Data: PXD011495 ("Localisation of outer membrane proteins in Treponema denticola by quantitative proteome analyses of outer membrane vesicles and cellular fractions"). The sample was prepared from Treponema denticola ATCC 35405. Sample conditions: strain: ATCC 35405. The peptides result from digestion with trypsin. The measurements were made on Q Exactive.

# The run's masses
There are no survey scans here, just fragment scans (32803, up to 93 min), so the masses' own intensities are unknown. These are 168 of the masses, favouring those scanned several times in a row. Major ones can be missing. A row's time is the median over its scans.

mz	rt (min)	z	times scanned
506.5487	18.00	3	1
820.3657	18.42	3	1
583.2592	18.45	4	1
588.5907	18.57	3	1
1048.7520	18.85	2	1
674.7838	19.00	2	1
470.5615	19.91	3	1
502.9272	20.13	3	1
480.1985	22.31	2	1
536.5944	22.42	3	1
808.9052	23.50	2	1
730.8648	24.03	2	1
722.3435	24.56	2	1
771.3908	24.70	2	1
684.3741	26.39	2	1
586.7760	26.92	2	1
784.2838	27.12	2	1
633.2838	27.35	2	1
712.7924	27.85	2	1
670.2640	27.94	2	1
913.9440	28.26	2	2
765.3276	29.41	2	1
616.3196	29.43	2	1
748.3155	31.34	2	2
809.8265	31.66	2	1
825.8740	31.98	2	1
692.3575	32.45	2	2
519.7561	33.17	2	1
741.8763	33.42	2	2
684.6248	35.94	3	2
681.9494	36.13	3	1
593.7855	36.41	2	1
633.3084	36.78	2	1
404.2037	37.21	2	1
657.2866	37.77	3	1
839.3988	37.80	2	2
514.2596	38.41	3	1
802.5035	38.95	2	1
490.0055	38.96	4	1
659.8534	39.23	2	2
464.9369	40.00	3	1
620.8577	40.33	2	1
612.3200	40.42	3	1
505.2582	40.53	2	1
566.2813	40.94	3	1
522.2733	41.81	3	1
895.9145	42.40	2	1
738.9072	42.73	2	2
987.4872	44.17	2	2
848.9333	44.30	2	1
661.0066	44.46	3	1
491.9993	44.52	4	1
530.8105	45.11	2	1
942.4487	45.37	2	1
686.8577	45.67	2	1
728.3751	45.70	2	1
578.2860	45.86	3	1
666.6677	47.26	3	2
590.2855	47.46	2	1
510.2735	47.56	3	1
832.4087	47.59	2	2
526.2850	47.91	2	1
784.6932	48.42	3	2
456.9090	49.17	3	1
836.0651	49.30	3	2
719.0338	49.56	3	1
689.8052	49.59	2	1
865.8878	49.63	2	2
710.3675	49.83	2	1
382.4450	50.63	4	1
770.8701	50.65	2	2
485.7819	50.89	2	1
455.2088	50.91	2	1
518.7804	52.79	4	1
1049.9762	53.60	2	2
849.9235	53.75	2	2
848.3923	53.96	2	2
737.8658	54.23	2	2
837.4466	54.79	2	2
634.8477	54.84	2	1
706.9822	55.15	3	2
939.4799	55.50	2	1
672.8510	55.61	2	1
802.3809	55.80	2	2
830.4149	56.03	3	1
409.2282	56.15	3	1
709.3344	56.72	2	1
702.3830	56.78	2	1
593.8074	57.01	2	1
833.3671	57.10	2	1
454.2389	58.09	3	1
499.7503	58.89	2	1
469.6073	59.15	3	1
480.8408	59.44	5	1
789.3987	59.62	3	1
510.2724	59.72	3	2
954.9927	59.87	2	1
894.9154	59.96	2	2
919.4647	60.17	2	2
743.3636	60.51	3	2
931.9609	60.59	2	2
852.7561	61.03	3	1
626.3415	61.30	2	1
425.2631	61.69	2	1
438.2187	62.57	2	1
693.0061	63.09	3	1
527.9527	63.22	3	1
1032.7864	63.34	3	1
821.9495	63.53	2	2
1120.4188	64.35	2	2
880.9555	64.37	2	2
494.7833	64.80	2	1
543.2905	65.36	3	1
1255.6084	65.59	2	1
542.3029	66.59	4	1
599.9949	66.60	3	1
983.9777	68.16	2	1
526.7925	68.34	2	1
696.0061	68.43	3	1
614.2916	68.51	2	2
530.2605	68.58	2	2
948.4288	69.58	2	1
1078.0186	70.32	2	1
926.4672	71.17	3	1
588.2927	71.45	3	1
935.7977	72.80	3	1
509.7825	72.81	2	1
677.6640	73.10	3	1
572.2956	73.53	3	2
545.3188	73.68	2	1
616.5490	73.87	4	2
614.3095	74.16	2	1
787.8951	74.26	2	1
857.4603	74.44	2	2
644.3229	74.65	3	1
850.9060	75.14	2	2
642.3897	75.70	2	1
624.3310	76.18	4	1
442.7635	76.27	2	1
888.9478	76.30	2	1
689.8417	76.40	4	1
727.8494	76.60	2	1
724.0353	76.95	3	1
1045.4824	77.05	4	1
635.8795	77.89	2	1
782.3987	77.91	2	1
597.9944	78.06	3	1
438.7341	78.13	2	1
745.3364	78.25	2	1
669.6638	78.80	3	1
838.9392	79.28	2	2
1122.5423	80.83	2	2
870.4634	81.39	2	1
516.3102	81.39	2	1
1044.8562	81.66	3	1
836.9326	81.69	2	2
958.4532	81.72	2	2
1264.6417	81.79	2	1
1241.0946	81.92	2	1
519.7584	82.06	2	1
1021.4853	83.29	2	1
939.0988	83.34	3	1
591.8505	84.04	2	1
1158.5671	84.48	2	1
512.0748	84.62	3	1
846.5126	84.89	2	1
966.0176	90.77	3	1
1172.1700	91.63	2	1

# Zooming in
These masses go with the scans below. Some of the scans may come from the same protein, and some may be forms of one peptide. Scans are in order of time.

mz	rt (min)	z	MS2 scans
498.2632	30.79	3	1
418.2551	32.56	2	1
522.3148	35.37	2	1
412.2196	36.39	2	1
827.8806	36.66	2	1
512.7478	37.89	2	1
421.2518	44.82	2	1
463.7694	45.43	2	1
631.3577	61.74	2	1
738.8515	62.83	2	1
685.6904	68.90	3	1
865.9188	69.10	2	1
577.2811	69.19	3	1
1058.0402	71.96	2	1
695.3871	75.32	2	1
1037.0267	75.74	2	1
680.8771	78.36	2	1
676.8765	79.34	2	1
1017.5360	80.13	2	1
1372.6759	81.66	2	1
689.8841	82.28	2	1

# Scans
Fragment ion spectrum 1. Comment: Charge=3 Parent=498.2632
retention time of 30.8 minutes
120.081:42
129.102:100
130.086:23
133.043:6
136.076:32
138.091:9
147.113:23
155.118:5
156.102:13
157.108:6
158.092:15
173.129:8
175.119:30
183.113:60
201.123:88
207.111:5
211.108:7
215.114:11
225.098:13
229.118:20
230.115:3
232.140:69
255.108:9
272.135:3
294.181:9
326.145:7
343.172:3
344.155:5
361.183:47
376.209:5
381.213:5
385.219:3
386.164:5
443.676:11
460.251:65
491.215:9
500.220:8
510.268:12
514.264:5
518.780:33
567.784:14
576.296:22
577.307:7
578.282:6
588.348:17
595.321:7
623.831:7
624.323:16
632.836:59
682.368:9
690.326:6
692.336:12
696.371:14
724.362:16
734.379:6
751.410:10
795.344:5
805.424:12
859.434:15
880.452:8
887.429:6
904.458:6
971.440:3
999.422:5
Best match: EVIDREYKVEGR, 0.99
Peak labels:
mz,ion
136.076,Imm-Y
157.108,y1-H2O
158.092,y1-NH3
175.119,y1
201.123,a2
211.108,b2-H2O
215.114,y2-NH3
229.118,b2
232.140,y2
272.135,int DR
343.172,y3-H2O
344.155,y3-NH3
361.183,y3
376.209,y6++
385.219,int IDR
460.251,y4
510.268,y8-NH3++
514.264,int IDRE
518.780,y8++
567.784,y9-NH3++
576.296,y9++
577.307,int REYK
588.348,y5
595.321,b5-H2O
623.831,y10-H2O++
624.323,y10-NH3++
632.836,y10++
682.368,y11++
724.362,b6-H2O
734.379,y6-NH3
751.410,y6
880.452,y7
887.429,b7-H2O

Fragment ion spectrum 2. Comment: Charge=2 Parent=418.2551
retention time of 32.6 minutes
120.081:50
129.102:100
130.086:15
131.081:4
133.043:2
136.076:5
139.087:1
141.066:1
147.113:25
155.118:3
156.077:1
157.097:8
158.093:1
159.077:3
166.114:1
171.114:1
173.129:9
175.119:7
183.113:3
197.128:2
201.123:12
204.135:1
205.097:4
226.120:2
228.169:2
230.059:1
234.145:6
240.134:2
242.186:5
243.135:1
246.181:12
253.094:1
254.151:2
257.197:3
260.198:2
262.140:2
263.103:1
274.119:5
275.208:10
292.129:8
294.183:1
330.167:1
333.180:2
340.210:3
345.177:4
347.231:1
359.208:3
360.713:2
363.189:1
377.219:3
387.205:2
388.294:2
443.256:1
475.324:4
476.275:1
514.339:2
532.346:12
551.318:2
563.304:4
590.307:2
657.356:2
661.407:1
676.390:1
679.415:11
Best match: GVFGSIKK, 0.99
Peak labels:
mz,ion
120.081,Imm-F
129.102,a2
130.086,y1-NH3
139.087,b2-H2O
147.113,y1
157.097,b2
173.129,int SI-CO
183.113,int SI-H2O
201.123,int SI
205.097,int FG
242.186,int IK
257.197,y2-H2O
274.119,int FGS-H2O
275.208,y2
292.129,int FGS
340.210,y6++
388.294,y3
475.324,y4
514.339,y5-H2O
532.346,y5
661.407,y6-H2O
679.415,y6

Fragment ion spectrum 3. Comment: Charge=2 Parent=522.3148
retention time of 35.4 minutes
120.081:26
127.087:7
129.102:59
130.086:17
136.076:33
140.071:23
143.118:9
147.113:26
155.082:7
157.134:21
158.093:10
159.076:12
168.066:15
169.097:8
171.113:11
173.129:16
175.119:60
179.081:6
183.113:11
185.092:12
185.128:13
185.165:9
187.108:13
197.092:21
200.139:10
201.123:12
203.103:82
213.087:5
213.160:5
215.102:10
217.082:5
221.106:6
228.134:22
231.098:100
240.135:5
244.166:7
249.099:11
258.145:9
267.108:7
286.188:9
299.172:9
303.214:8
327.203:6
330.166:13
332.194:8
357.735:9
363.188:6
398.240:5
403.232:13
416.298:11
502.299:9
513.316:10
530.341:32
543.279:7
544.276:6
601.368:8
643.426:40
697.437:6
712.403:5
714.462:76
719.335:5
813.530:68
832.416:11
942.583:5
Best match: TEVALNIKR, 0.99
Peak labels:
mz,ion
143.118,int VA-CO
157.134,int AL-CO
158.093,y1-NH3
171.113,int VA
175.119,y1
185.128,int AL
200.139,int LN-CO
203.103,a2
213.087,b2-H2O
228.134,int LN
231.098,b2
286.188,y2-NH3
299.172,int ALN
303.214,y2
330.166,b3
357.735,y6++
398.240,int VALN
416.298,y3
530.341,y4
643.426,y5
697.437,y6-NH3
714.462,y6
813.530,y7

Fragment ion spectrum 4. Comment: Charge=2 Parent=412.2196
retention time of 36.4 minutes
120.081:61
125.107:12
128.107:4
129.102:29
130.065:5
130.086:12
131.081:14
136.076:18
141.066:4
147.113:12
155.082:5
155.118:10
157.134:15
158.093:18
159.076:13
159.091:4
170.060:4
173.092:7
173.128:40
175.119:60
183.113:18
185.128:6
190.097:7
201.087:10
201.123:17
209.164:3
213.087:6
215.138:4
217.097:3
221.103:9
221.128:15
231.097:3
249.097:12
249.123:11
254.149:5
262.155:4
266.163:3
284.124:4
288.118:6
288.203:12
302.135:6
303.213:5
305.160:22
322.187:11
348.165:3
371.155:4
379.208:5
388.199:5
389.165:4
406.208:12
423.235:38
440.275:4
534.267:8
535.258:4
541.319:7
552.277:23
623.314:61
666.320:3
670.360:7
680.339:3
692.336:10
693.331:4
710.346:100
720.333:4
Best match: LSAETFR, 0.99
Peak labels:
mz,ion
120.081,Imm-F
131.081,int SA-CO
141.066,int SA-H2O
158.093,y1-NH3
159.076,int SA
173.092,int AE-CO
173.128,a2
175.119,y1
183.113,b2-H2O
201.087,int AE
201.123,b2
213.087,int ET-H2O
221.128,int TF-CO
231.097,int ET
249.123,int TF
254.149,b3-H2O
284.124,int AET-H2O
288.118,int SAE
302.135,int AET
305.160,y2-NH3
322.187,y2
389.165,int SAET
406.208,y3-NH3
423.235,y3
534.267,y4-H2O
552.277,y4
623.314,y5
692.336,y6-H2O
710.346,y6

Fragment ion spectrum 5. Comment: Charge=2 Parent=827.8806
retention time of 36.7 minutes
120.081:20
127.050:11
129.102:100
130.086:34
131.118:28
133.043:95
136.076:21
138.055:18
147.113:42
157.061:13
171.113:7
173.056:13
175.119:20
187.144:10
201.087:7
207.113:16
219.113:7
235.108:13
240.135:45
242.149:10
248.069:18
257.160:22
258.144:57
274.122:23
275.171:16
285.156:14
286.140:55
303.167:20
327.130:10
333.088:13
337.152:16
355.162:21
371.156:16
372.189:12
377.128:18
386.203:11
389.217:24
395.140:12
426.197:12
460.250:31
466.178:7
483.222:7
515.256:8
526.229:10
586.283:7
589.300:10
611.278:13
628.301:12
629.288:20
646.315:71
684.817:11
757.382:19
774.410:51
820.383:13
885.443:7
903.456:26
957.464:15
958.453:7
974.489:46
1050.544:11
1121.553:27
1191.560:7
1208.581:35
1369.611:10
Best match: GDLC(cam)SFAEKGEANQK with an M+1 precursor, 0.99
Peak labels:
mz,ion
120.081,Imm-F
129.102,y1-H2O
130.086,y1-NH3
133.043,Imm-C(cam)
147.113,y1
173.056,b2
201.087,int AE
207.113,int SF-CO
219.113,int FA
235.108,int SF
248.069,int C(cam)S
257.160,y2-H2O
258.144,a3
274.122,int LC(cam)
275.171,y2
286.140,b3
372.189,y3-NH3
377.128,int C(cam)SF-H2O
386.203,int AEKG
389.217,y3
395.140,int C(cam)SF
460.250,y4
466.178,int C(cam)SFA
589.300,y5
628.301,y6-H2O
629.288,y6-NH3
646.315,y6
684.817,y12++
757.382,y7-NH3
774.410,y7
885.443,y8-H2O
903.456,y8
957.464,y9-NH3
974.489,y9
1121.553,y10
1191.560,y11-NH3
1208.581,y11

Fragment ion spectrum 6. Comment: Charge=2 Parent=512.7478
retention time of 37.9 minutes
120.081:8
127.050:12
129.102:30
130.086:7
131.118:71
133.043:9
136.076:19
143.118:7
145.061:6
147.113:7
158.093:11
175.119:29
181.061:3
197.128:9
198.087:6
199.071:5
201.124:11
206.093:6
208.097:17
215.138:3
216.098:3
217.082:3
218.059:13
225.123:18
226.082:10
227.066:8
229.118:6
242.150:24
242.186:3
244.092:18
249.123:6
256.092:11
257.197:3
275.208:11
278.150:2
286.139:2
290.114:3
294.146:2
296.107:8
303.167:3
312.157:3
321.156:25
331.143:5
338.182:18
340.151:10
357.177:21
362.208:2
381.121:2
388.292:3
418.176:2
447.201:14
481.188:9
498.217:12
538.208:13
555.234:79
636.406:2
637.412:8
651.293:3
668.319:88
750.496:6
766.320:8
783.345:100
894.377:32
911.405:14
Best match: LQDIGC(cam)YR, 0.99
Peak labels:
mz,ion
133.043,Imm-C(cam)
136.076,Imm-Y
158.093,y1-NH3
175.119,y1
201.124,int DI-CO
216.098,int QD-CO
218.059,int GC(cam)
225.123,b2-NH3
229.118,int DI
242.150,b2
244.092,int QD
286.139,int DIG
321.156,y2-NH3
331.143,int IGC(cam)
338.182,y2
340.151,b3-NH3
357.177,b3
381.121,int GC(cam)Y
447.201,y7-H2O++
481.188,y3-NH3
498.217,y3
538.208,y4-NH3
555.234,y4
651.293,y5-NH3
668.319,y5
766.320,y6-NH3
783.345,y6
894.377,y7-NH3
911.405,y7

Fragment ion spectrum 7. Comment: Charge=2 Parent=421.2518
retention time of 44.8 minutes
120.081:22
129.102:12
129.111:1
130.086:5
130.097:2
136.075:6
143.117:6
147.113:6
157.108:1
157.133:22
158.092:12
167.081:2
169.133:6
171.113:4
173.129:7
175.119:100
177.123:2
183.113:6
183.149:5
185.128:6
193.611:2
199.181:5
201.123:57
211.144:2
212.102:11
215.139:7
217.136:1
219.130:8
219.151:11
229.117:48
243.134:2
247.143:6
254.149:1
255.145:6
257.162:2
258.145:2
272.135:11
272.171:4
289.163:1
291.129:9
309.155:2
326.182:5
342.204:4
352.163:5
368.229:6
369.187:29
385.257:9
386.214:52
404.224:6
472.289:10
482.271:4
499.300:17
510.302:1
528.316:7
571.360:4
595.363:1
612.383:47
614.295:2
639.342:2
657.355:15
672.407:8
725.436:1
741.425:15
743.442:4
Best match: VELLPNR with an M+1 precursor, 0.99
Peak labels:
mz,ion
157.108,y1-H2O
158.092,y1-NH3
175.119,y1
183.149,int LP-CO
201.123,a2
211.144,int LP
212.102,int PN
215.139,int EL-CO
229.117,b2
243.134,int EL
272.135,y2-NH3
289.163,y2
342.204,b3
369.187,y3-NH3
386.214,y3
482.271,y4-NH3
499.300,y4
612.383,y5
741.425,y6

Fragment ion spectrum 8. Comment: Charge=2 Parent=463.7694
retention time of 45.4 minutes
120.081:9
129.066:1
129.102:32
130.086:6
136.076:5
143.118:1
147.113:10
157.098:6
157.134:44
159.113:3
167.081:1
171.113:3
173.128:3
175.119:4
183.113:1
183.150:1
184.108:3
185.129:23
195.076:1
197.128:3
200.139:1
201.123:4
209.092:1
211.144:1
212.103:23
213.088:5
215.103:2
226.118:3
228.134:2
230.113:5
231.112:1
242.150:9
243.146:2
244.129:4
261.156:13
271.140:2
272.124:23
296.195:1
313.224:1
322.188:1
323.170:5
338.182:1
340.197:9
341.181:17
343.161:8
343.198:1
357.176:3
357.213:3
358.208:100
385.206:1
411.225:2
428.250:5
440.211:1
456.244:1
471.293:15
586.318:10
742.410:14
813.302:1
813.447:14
Best match: IAGVDLPNK, 0.99
Peak labels:
mz,ion
129.066,int AG
129.102,y1-H2O
130.086,y1-NH3
147.113,y1
157.098,int GV
157.134,a2
183.150,int LP-CO
184.108,int PN-CO
185.129,b2
211.144,int LP
212.103,int PN
215.103,int VD
228.134,int AGV
242.150,b3
243.146,y2-H2O
244.129,y2-NH3
261.156,y2
272.124,int GVD
340.197,y3-H2O
341.181,y3-NH3
343.161,int AGVD
343.198,y6++
358.208,y3
385.206,int GVDL
428.250,a5
440.211,int DLPN
456.244,b5
471.293,y4
586.318,y5
742.410,y7
813.447,y8

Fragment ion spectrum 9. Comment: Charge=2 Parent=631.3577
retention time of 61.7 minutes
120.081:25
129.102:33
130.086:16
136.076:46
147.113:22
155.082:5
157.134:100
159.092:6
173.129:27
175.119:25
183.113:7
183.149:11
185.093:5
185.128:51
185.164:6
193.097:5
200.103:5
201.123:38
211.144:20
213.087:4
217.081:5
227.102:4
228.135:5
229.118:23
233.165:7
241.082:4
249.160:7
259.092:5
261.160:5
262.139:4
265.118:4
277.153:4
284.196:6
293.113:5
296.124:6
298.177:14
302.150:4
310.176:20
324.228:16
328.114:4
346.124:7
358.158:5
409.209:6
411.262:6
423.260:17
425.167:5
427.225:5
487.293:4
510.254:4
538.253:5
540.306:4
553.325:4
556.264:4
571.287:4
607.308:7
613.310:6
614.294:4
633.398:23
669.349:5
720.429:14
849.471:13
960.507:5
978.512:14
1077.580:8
Best match: AIVEESPLLYK, 0.99
Peak labels:
mz,ion
129.102,y1-H2O
130.086,y1-NH3
136.076,Imm-Y
147.113,y1
157.134,a2
183.149,int PL-CO
185.093,int SP
185.128,b2
201.123,int VE-CO
211.144,int PL
217.081,int ES
229.118,int VE
241.082,int EE-H2O
249.160,int LY-CO
259.092,int EE
277.153,int LY
284.196,b3
298.177,int SPL
310.176,y2
324.228,int PLL
328.114,int EES-H2O
346.124,int EES
358.158,int VEE
411.262,int SPLL
423.260,y3
487.293,int PLLY
633.398,y5
720.429,y6
849.471,y7
960.507,y8-H2O
978.512,y8
1077.580,y9

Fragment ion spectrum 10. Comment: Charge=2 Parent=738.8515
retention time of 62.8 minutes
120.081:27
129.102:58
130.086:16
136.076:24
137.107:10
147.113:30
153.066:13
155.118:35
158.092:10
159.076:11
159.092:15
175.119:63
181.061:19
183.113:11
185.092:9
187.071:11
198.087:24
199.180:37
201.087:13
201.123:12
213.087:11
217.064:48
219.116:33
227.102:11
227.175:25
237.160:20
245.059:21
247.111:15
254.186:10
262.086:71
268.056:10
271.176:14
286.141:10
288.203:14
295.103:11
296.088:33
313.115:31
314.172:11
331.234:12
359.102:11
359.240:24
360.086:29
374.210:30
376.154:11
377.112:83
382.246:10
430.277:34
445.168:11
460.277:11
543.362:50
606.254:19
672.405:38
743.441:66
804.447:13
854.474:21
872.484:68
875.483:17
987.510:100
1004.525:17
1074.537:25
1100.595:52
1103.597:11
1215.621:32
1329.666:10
Best match: M(ox)NDLDEAELAAIR, 0.99
Peak labels:
mz,ion
158.092,y1-NH3
175.119,y1
198.087,b2-CH4SO
201.087,int EA
245.059,b2-NH3
262.086,b2
271.176,y2-NH3
288.203,y2
313.115,b3-CH4SO
314.172,int AEL
359.102,b3-H2O
359.240,y3
360.086,b3-NH3
377.112,b3
430.277,y4
543.362,y5
672.405,y6
743.441,y7
854.474,y8-H2O
872.484,y8
987.510,y9
1100.595,y10
1215.621,y11
1329.666,y12

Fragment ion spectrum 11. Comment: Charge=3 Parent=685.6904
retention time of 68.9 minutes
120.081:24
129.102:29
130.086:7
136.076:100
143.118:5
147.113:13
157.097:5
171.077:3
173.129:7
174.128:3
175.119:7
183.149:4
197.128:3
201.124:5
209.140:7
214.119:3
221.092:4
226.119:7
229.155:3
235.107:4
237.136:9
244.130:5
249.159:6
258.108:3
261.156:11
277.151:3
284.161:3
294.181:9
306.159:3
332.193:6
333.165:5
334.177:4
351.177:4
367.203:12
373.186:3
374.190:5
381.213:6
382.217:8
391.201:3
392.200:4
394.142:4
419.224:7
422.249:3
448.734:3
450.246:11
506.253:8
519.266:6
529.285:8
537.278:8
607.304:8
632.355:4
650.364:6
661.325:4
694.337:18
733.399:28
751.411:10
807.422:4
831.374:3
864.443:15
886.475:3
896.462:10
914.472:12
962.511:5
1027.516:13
Best match: HVNVSLTYIYGISTSSANK with an M+1 precursor, 0.99
Peak labels:
mz,ion
129.102,y1-H2O
130.086,y1-NH3
136.076,Imm-Y
147.113,y1
173.129,int SL-CO
201.124,int SL
209.140,a2
214.119,int VN
221.092,int YG
237.136,b2
244.130,y2-NH3
261.156,y2
332.193,y3
333.165,b3-H2O
334.177,int IYG
351.177,b3
367.203,b7-H2O++
419.224,y4
422.249,a4
448.734,b8-H2O++
450.246,b4
506.253,y5
519.266,b5-H2O
537.278,b5
607.304,y6
632.355,b6-H2O
650.364,b6
694.337,y7
733.399,b7-H2O
751.411,b7
807.422,y8
864.443,y9
886.475,a8
896.462,b8-H2O
914.472,b8

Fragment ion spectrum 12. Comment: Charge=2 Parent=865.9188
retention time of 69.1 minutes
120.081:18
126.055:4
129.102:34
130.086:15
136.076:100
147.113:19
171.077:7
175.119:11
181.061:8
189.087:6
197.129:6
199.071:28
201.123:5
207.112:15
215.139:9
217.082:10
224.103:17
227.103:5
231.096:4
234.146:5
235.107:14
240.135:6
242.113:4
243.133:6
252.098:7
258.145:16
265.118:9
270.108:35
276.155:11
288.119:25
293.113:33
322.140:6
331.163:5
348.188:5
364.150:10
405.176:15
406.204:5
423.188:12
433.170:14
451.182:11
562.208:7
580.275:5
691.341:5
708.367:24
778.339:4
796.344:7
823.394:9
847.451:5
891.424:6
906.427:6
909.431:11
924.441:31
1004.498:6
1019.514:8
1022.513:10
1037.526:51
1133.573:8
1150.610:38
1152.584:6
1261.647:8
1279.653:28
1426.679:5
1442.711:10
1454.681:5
Best match: ESAYEILTDRFEEK with an M+1 precursor, 0.99
Peak labels:
mz,ion
120.081,Imm-F
129.102,y1-H2O
130.086,y1-NH3
136.076,Imm-Y
147.113,y1
189.087,a2
197.129,int LT-H2O
199.071,b2-H2O
207.112,int AY-CO
215.139,int LT
217.082,b2
235.107,int AY
243.133,int EI
258.145,y2-H2O
265.118,int YE-CO
270.108,b3-H2O
276.155,y2
288.119,b3
293.113,int YE
322.140,int SAY
364.150,int AYE
423.188,a4
433.170,b4-H2O
451.182,b4
691.341,y5-NH3
708.367,y5
823.394,y6
906.427,y7-H2O
924.441,y7
1019.514,y8-H2O
1037.526,y8
1133.573,y9-NH3
1150.610,y9
1261.647,y10-H2O
1279.653,y10
1426.679,a12
1442.711,y11
1454.681,b12

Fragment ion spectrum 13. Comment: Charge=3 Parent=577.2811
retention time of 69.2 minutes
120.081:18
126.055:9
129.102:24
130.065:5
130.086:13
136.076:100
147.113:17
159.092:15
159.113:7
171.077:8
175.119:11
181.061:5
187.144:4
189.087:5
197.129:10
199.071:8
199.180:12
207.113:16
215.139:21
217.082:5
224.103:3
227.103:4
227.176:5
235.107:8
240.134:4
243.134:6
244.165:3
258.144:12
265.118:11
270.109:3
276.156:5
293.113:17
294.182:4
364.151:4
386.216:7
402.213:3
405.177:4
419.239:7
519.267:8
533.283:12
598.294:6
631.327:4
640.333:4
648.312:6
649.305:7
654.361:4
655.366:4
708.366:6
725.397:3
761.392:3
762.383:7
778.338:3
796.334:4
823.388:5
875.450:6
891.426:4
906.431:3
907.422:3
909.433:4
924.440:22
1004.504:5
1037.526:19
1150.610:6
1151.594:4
Best match: ESAYEILTDRFEEK, 0.99
Peak labels:
mz,ion
120.081,Imm-F
129.102,y1-H2O
130.086,y1-NH3
136.076,Imm-Y
147.113,y1
187.144,int LT-CO
189.087,a2
197.129,int LT-H2O
199.071,b2-H2O
199.180,int IL-CO
207.113,int AY-CO
215.139,int LT
217.082,b2
227.176,int IL
235.107,int AY
243.134,int EI
258.144,y2-H2O
265.118,int YE-CO
270.109,b3-H2O
276.156,y2
293.113,int YE
364.151,int AYE
519.267,y8++
631.327,y10-H2O++
640.333,y10++
708.366,y5
823.388,y6
906.431,y7-H2O
907.422,y7-NH3
924.440,y7
1037.526,y8
1150.610,y9

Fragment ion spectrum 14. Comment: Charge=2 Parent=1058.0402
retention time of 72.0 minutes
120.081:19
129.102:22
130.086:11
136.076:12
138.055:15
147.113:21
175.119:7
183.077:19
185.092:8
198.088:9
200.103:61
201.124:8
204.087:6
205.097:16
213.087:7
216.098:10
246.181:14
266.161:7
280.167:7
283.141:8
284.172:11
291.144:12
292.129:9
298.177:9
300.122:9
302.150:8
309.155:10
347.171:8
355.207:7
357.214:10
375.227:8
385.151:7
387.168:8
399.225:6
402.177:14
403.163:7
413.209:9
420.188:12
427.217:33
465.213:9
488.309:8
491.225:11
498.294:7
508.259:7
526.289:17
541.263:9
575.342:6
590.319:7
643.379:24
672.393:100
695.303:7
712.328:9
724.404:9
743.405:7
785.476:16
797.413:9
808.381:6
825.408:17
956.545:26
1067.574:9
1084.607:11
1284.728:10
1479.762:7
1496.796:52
Best match: AQFGSQPDSLQGNLPSLEVK, 0.99
Peak labels:
mz,ion
120.081,Imm-F
129.102,y1-H2O
130.086,y1-NH3
147.113,y1
183.077,b2-NH3
185.092,int PS
198.088,int SQ-H2O
200.103,b2
201.124,int SL
205.097,int FG
213.087,int PD
216.098,int SQ
246.181,y2
280.167,int LPS-H2O
292.129,int FGS
298.177,int LPS
347.171,b3
357.214,y3-H2O
375.227,y3
387.168,b4-NH3
420.188,int QFGS
427.217,int PSLE
488.309,y4
491.225,b5
526.289,int PSLEV
541.263,int PDSLQ
575.342,y5
672.393,y6
785.476,y7
956.545,y9
1067.574,y10-NH3
1084.607,y10
1284.728,y12
1479.762,y14-NH3
1496.796,y14

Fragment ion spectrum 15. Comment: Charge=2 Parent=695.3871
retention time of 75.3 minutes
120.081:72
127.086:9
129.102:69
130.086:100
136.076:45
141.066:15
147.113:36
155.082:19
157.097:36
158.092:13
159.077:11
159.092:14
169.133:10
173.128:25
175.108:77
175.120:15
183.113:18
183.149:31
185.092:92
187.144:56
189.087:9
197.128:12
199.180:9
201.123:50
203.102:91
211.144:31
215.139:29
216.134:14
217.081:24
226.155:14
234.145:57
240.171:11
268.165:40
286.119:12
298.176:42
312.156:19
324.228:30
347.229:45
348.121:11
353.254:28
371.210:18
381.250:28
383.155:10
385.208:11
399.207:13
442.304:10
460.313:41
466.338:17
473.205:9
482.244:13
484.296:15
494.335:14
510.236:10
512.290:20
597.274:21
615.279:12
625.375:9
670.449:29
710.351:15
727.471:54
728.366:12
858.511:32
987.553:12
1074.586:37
Best match: TTISEMGPLLLSK, 0.99
Peak labels:
mz,ion
127.086,int GP-CO
129.102,y1-H2O
130.086,y1-NH3
147.113,y1
155.082,int GP
173.128,int IS-CO
175.108,a2
183.113,int IS-H2O
183.149,int PL-CO
185.092,b2-H2O
187.144,int TI-CO
189.087,int SE-CO
197.128,int TI-H2O
201.123,int IS
203.102,b2
211.144,int PL
215.139,int TI
216.134,y2-H2O
217.081,int SE
234.145,y2
268.165,int GPL
286.119,int MGP
298.176,b3-H2O
324.228,int PLL
347.229,y3
348.121,int SEM
381.250,int GPLL
385.208,b4-H2O
399.207,int MGPL
442.304,y4-H2O
460.313,y4
670.449,y6
727.471,y7
858.511,y8
987.553,y9
1074.586,y10

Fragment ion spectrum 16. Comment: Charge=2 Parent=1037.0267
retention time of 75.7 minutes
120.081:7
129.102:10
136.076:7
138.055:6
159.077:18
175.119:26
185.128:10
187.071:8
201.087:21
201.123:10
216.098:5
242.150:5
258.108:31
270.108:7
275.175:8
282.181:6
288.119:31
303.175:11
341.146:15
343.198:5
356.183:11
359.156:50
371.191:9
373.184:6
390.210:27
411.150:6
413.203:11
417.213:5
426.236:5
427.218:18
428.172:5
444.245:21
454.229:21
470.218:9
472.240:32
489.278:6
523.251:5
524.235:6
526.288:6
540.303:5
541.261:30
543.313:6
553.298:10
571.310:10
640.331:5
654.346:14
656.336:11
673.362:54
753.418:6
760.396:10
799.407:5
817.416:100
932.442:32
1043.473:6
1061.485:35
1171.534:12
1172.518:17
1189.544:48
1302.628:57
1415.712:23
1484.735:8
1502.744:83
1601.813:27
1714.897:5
Best match: TGEALVSLLQEDGSPSVSQR, 0.99
Peak labels:
mz,ion
159.077,b2
175.119,y1
185.128,int AL
187.071,int GE
201.087,int EA
201.123,int SL
216.098,int SQ
242.150,int LQ
258.108,int QE
270.108,b3-H2O
288.119,b3
303.175,y2
341.146,b4-H2O
359.156,b4
371.191,int LQE
373.184,y3-NH3
390.210,y3
444.245,a5
454.229,b5-H2O
472.240,b5
489.278,y4
543.313,a6
553.298,b6-H2O
571.310,b6
640.331,b7-H2O
656.336,y6-NH3
673.362,y6
753.418,b8-H2O
760.396,y7
799.407,y8-H2O
817.416,y8
932.442,y9
1043.473,y10-H2O
1061.485,y10
1171.534,y11-H2O
1172.518,y11-NH3
1189.544,y11
1302.628,y12
1415.712,y13
1484.735,y14-H2O
1502.744,y14
1601.813,y15
1714.897,y16

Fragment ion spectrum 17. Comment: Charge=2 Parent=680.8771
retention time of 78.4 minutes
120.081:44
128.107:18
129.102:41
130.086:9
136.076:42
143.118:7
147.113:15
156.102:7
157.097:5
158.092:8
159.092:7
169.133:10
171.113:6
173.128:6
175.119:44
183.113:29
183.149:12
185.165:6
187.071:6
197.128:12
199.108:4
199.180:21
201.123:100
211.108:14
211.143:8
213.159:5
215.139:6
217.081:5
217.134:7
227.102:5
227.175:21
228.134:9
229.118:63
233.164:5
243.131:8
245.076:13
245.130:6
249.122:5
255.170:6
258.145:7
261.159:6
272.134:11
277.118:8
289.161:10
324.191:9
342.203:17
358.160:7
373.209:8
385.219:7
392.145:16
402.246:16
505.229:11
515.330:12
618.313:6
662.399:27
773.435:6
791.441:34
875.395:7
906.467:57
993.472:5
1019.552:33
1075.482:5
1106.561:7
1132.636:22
Best match: EVLLDEFILNR, 0.99
Peak labels:
mz,ion
120.081,Imm-F
158.092,y1-NH3
175.119,y1
185.165,int VL-CO
199.180,int LL-CO
201.123,a2
211.108,b2-H2O
213.159,int VL
217.081,int DE-CO
227.175,int LL
228.134,int LN
229.118,b2
233.164,int FI-CO
245.076,int DE
249.122,int EF-CO
261.159,int FI
272.134,y2-NH3
277.118,int EF
289.161,y2
324.191,b3-H2O
342.203,b3
358.160,int LDE
385.219,y3-NH3
392.145,int DEF
402.246,y3
505.229,int LDEF
515.330,y4
662.399,y5
773.435,y6-H2O
791.441,y6
906.467,y7
1019.552,y8
1132.636,y9

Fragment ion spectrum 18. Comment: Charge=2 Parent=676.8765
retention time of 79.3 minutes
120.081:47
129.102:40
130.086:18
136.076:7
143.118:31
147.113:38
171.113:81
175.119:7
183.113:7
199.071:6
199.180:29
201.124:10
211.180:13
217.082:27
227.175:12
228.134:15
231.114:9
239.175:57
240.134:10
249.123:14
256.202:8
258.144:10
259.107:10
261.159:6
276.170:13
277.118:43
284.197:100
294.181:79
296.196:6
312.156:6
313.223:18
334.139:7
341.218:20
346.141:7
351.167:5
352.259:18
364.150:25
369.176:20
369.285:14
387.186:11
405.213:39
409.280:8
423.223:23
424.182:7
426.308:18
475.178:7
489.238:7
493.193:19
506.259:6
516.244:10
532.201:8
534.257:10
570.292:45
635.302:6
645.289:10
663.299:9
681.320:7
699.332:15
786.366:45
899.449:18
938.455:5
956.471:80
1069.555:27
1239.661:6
Best match: LGLLGLSEFEFK, 0.99
Peak labels:
mz,ion
120.081,Imm-F
129.102,y1-H2O
130.086,y1-NH3
143.118,a2
147.113,y1
171.113,b2
183.113,int LS-H2O
199.071,int SE-H2O
199.180,int LL-CO
201.124,int LS
217.082,int SE
227.175,int LL
240.134,int GLS-H2O
249.123,int EF-CO
256.202,a3
258.144,int GLS
259.107,int EF-H2O
276.170,y2-H2O
277.118,int EF
284.197,b3
294.181,y2
341.218,int GLLG
346.141,int SEF-H2O
364.150,int SEF
387.186,int GLSE
405.213,y3-H2O
423.223,y3
493.193,int SEFE
570.292,y4
681.320,y5-H2O
699.332,y5
786.366,y6
899.449,y7
938.455,y8-H2O
956.471,y8
1069.555,y9
1239.661,y11

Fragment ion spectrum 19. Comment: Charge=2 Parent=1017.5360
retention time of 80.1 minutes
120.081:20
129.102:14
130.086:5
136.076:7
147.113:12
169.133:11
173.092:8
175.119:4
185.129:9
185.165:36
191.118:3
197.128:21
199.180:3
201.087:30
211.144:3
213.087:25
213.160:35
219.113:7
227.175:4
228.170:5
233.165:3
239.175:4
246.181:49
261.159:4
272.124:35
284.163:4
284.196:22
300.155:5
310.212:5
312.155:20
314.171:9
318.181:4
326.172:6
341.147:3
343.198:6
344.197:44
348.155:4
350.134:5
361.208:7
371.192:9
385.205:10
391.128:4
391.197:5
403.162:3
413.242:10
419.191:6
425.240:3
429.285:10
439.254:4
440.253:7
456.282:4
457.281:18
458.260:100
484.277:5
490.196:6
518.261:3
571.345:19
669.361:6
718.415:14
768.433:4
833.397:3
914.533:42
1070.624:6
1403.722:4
Best match: VIAEAFSDMGVPVFLPDVK, 0.99
Peak labels:
mz,ion
120.081,Imm-F
129.102,y1-H2O
130.086,y1-NH3
147.113,y1
169.133,int VP-CO
173.092,int AE-CO
185.129,int IA
185.165,a2
191.118,int AF-CO
197.128,int VP
201.087,int AE
211.144,int LP
213.087,int PD
213.160,b2
219.113,int AF
228.170,y2-H2O
233.165,int FL-CO
246.181,y2
261.159,int FL
272.124,int AEA
284.196,b3
312.155,int PDV
314.171,int IAE
326.172,int LPD
343.198,y3-H2O
344.197,int PVF
348.155,int EAF
350.134,int FSD
361.208,y3
385.205,int IAEA
391.128,int SDMG
403.162,int DMGV
413.242,b4
419.191,int AEAF
425.240,int LPDV
440.253,y4-H2O
456.282,a5
457.281,int PVFL
458.260,y4
484.277,b5
571.345,y5
669.361,int PVFLPD
718.415,y6
833.397,b8
914.533,y8
1070.624,y10
1403.722,y13

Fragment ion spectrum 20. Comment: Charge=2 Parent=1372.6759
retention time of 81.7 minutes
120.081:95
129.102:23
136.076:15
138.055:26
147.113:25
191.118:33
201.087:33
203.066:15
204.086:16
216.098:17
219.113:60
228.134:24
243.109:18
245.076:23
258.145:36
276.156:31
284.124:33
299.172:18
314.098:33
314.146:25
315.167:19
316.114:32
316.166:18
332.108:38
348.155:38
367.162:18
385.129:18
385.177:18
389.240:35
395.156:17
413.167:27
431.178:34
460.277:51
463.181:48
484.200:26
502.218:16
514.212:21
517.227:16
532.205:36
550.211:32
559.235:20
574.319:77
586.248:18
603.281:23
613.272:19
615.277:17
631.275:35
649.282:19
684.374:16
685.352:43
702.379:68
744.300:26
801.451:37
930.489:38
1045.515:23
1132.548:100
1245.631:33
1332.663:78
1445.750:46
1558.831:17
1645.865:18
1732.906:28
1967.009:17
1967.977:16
Best match: none found

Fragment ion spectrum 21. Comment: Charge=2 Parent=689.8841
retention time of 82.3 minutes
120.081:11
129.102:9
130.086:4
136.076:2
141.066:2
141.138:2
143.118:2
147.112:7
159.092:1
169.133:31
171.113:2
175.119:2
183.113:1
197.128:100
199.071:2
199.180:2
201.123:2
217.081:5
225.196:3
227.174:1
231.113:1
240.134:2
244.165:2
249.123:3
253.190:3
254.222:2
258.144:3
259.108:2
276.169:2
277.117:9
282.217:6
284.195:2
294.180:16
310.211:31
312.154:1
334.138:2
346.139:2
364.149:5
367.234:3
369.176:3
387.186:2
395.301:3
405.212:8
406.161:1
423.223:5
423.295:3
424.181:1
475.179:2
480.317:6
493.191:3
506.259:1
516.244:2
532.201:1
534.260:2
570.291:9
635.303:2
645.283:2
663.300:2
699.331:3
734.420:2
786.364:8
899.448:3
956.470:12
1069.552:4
Compared with scan 18, the neutral mass is about 26.02 Da heavier. Recurring here: that scan's y2, y3, y4, y5, y6, y7, y8 and y9. Shifted by that mass: scan 18's b2 to 197.128, b3 to 310.211.
Best match: (+26)-LGLLGLSEFEFK, 0.85
Peak labels:
mz,ion
120.081,Imm-F
129.102,y1-H2O
130.086,y1-NH3
143.118,int GL-CO
147.112,y1
169.133,a2
171.113,int GL
183.113,int LS-H2O
197.128,b2
199.071,int SE-H2O
199.180,int LL-CO
201.123,int LS
217.081,int SE
227.174,int LL
240.134,int GLS-H2O
249.123,int EF-CO
258.144,int GLS
259.108,int EF-H2O
276.169,y2-H2O
277.117,int EF
282.217,a3
284.195,int GLL
294.180,y2
310.211,b3
346.139,int SEF-H2O
364.149,int SEF
387.186,int GLSE
395.301,a4
405.212,y3-H2O
406.161,int EFE
423.223,y3
423.295,b4
480.317,b5
493.191,int SEFE
570.291,y4
699.331,y5
786.364,y6
899.448,y7
956.470,y8
1069.552,y9

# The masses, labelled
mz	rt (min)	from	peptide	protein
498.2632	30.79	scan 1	EVIDREYKVEGR	rpsM
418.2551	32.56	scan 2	GVFGSIKK	Helicase HerA-like C-terminal domain-containing protein (Q73N44)
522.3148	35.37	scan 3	TEVALNIKR	rpsM
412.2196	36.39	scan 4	LSAETFR	Helicase HerA-like C-terminal domain-containing protein (Q73N44)
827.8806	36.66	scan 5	GDLC(cam)SFAEKGEANQK with an M+1 precursor	Helicase HerA-like C-terminal domain-containing protein (Q73N44)
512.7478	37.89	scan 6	LQDIGC(cam)YR	rpsM
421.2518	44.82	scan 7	VELLPNR with an M+1 precursor	Helicase HerA-like C-terminal domain-containing protein (Q73N44)
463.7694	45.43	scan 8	IAGVDLPNK	rpsM
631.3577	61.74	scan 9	AIVEESPLLYK	Helicase HerA-like C-terminal domain-containing protein (Q73N44)
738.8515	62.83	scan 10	M(ox)NDLDEAELAAIR	rpsM
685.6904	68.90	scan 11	HVNVSLTYIYGISTSSANK with an M+1 precursor	rpsM
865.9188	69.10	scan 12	ESAYEILTDRFEEK with an M+1 precursor	Helicase HerA-like C-terminal domain-containing protein (Q73N44)
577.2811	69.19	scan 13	ESAYEILTDRFEEK	Helicase HerA-like C-terminal domain-containing protein (Q73N44)
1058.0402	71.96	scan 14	AQFGSQPDSLQGNLPSLEVK	ABC transporter, ATP-binding/permease protein (Q73K06)
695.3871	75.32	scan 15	TTISEMGPLLLSK	Helicase HerA-like C-terminal domain-containing protein (Q73N44)
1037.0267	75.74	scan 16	TGEALVSLLQEDGSPSVSQR	Helicase HerA-like C-terminal domain-containing protein (Q73N44)
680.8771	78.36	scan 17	EVLLDEFILNR	ABC transporter, ATP-binding/permease protein (Q73K06)
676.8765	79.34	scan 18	LGLLGLSEFEFK	Helicase HerA-like C-terminal domain-containing protein (Q73N44)
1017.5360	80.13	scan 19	VIAEAFSDMGVPVFLPDVK	Helicase HerA-like C-terminal domain-containing protein (Q73N44)
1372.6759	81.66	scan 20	unknown	-
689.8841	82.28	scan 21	(+26)-LGLLGLSEFEFK	Helicase HerA-like C-terminal domain-containing protein (Q73N44)

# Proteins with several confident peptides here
- Scans 1, 3, 6, 8, 10 and 11: 6 peptides of Small ribosomal subunit protein uS13 (rpsM, Q73PL0). These scans cover residues 4-31, 44-68 and 71-87 of its 121 residues.
- Scans 2, 4, 5, 7, 9, 12, 13, 15, 16, 18, 19 and 21: 10 peptides of Helicase HerA-like C-terminal domain-containing protein (TDE_1312, Q73N44). These scans cover residues 14-20, 41-74, 79-90, 109-121, 335-341, 357-376, 396-406, 414-427 and 505-512 of its 515 residues.
- Scans 14 and 17: 2 peptides of ABC transporter, ATP-binding/permease protein (TDE_2559, Q73K06). These scans cover residues 338-357 and 466-476 of its 606 residues.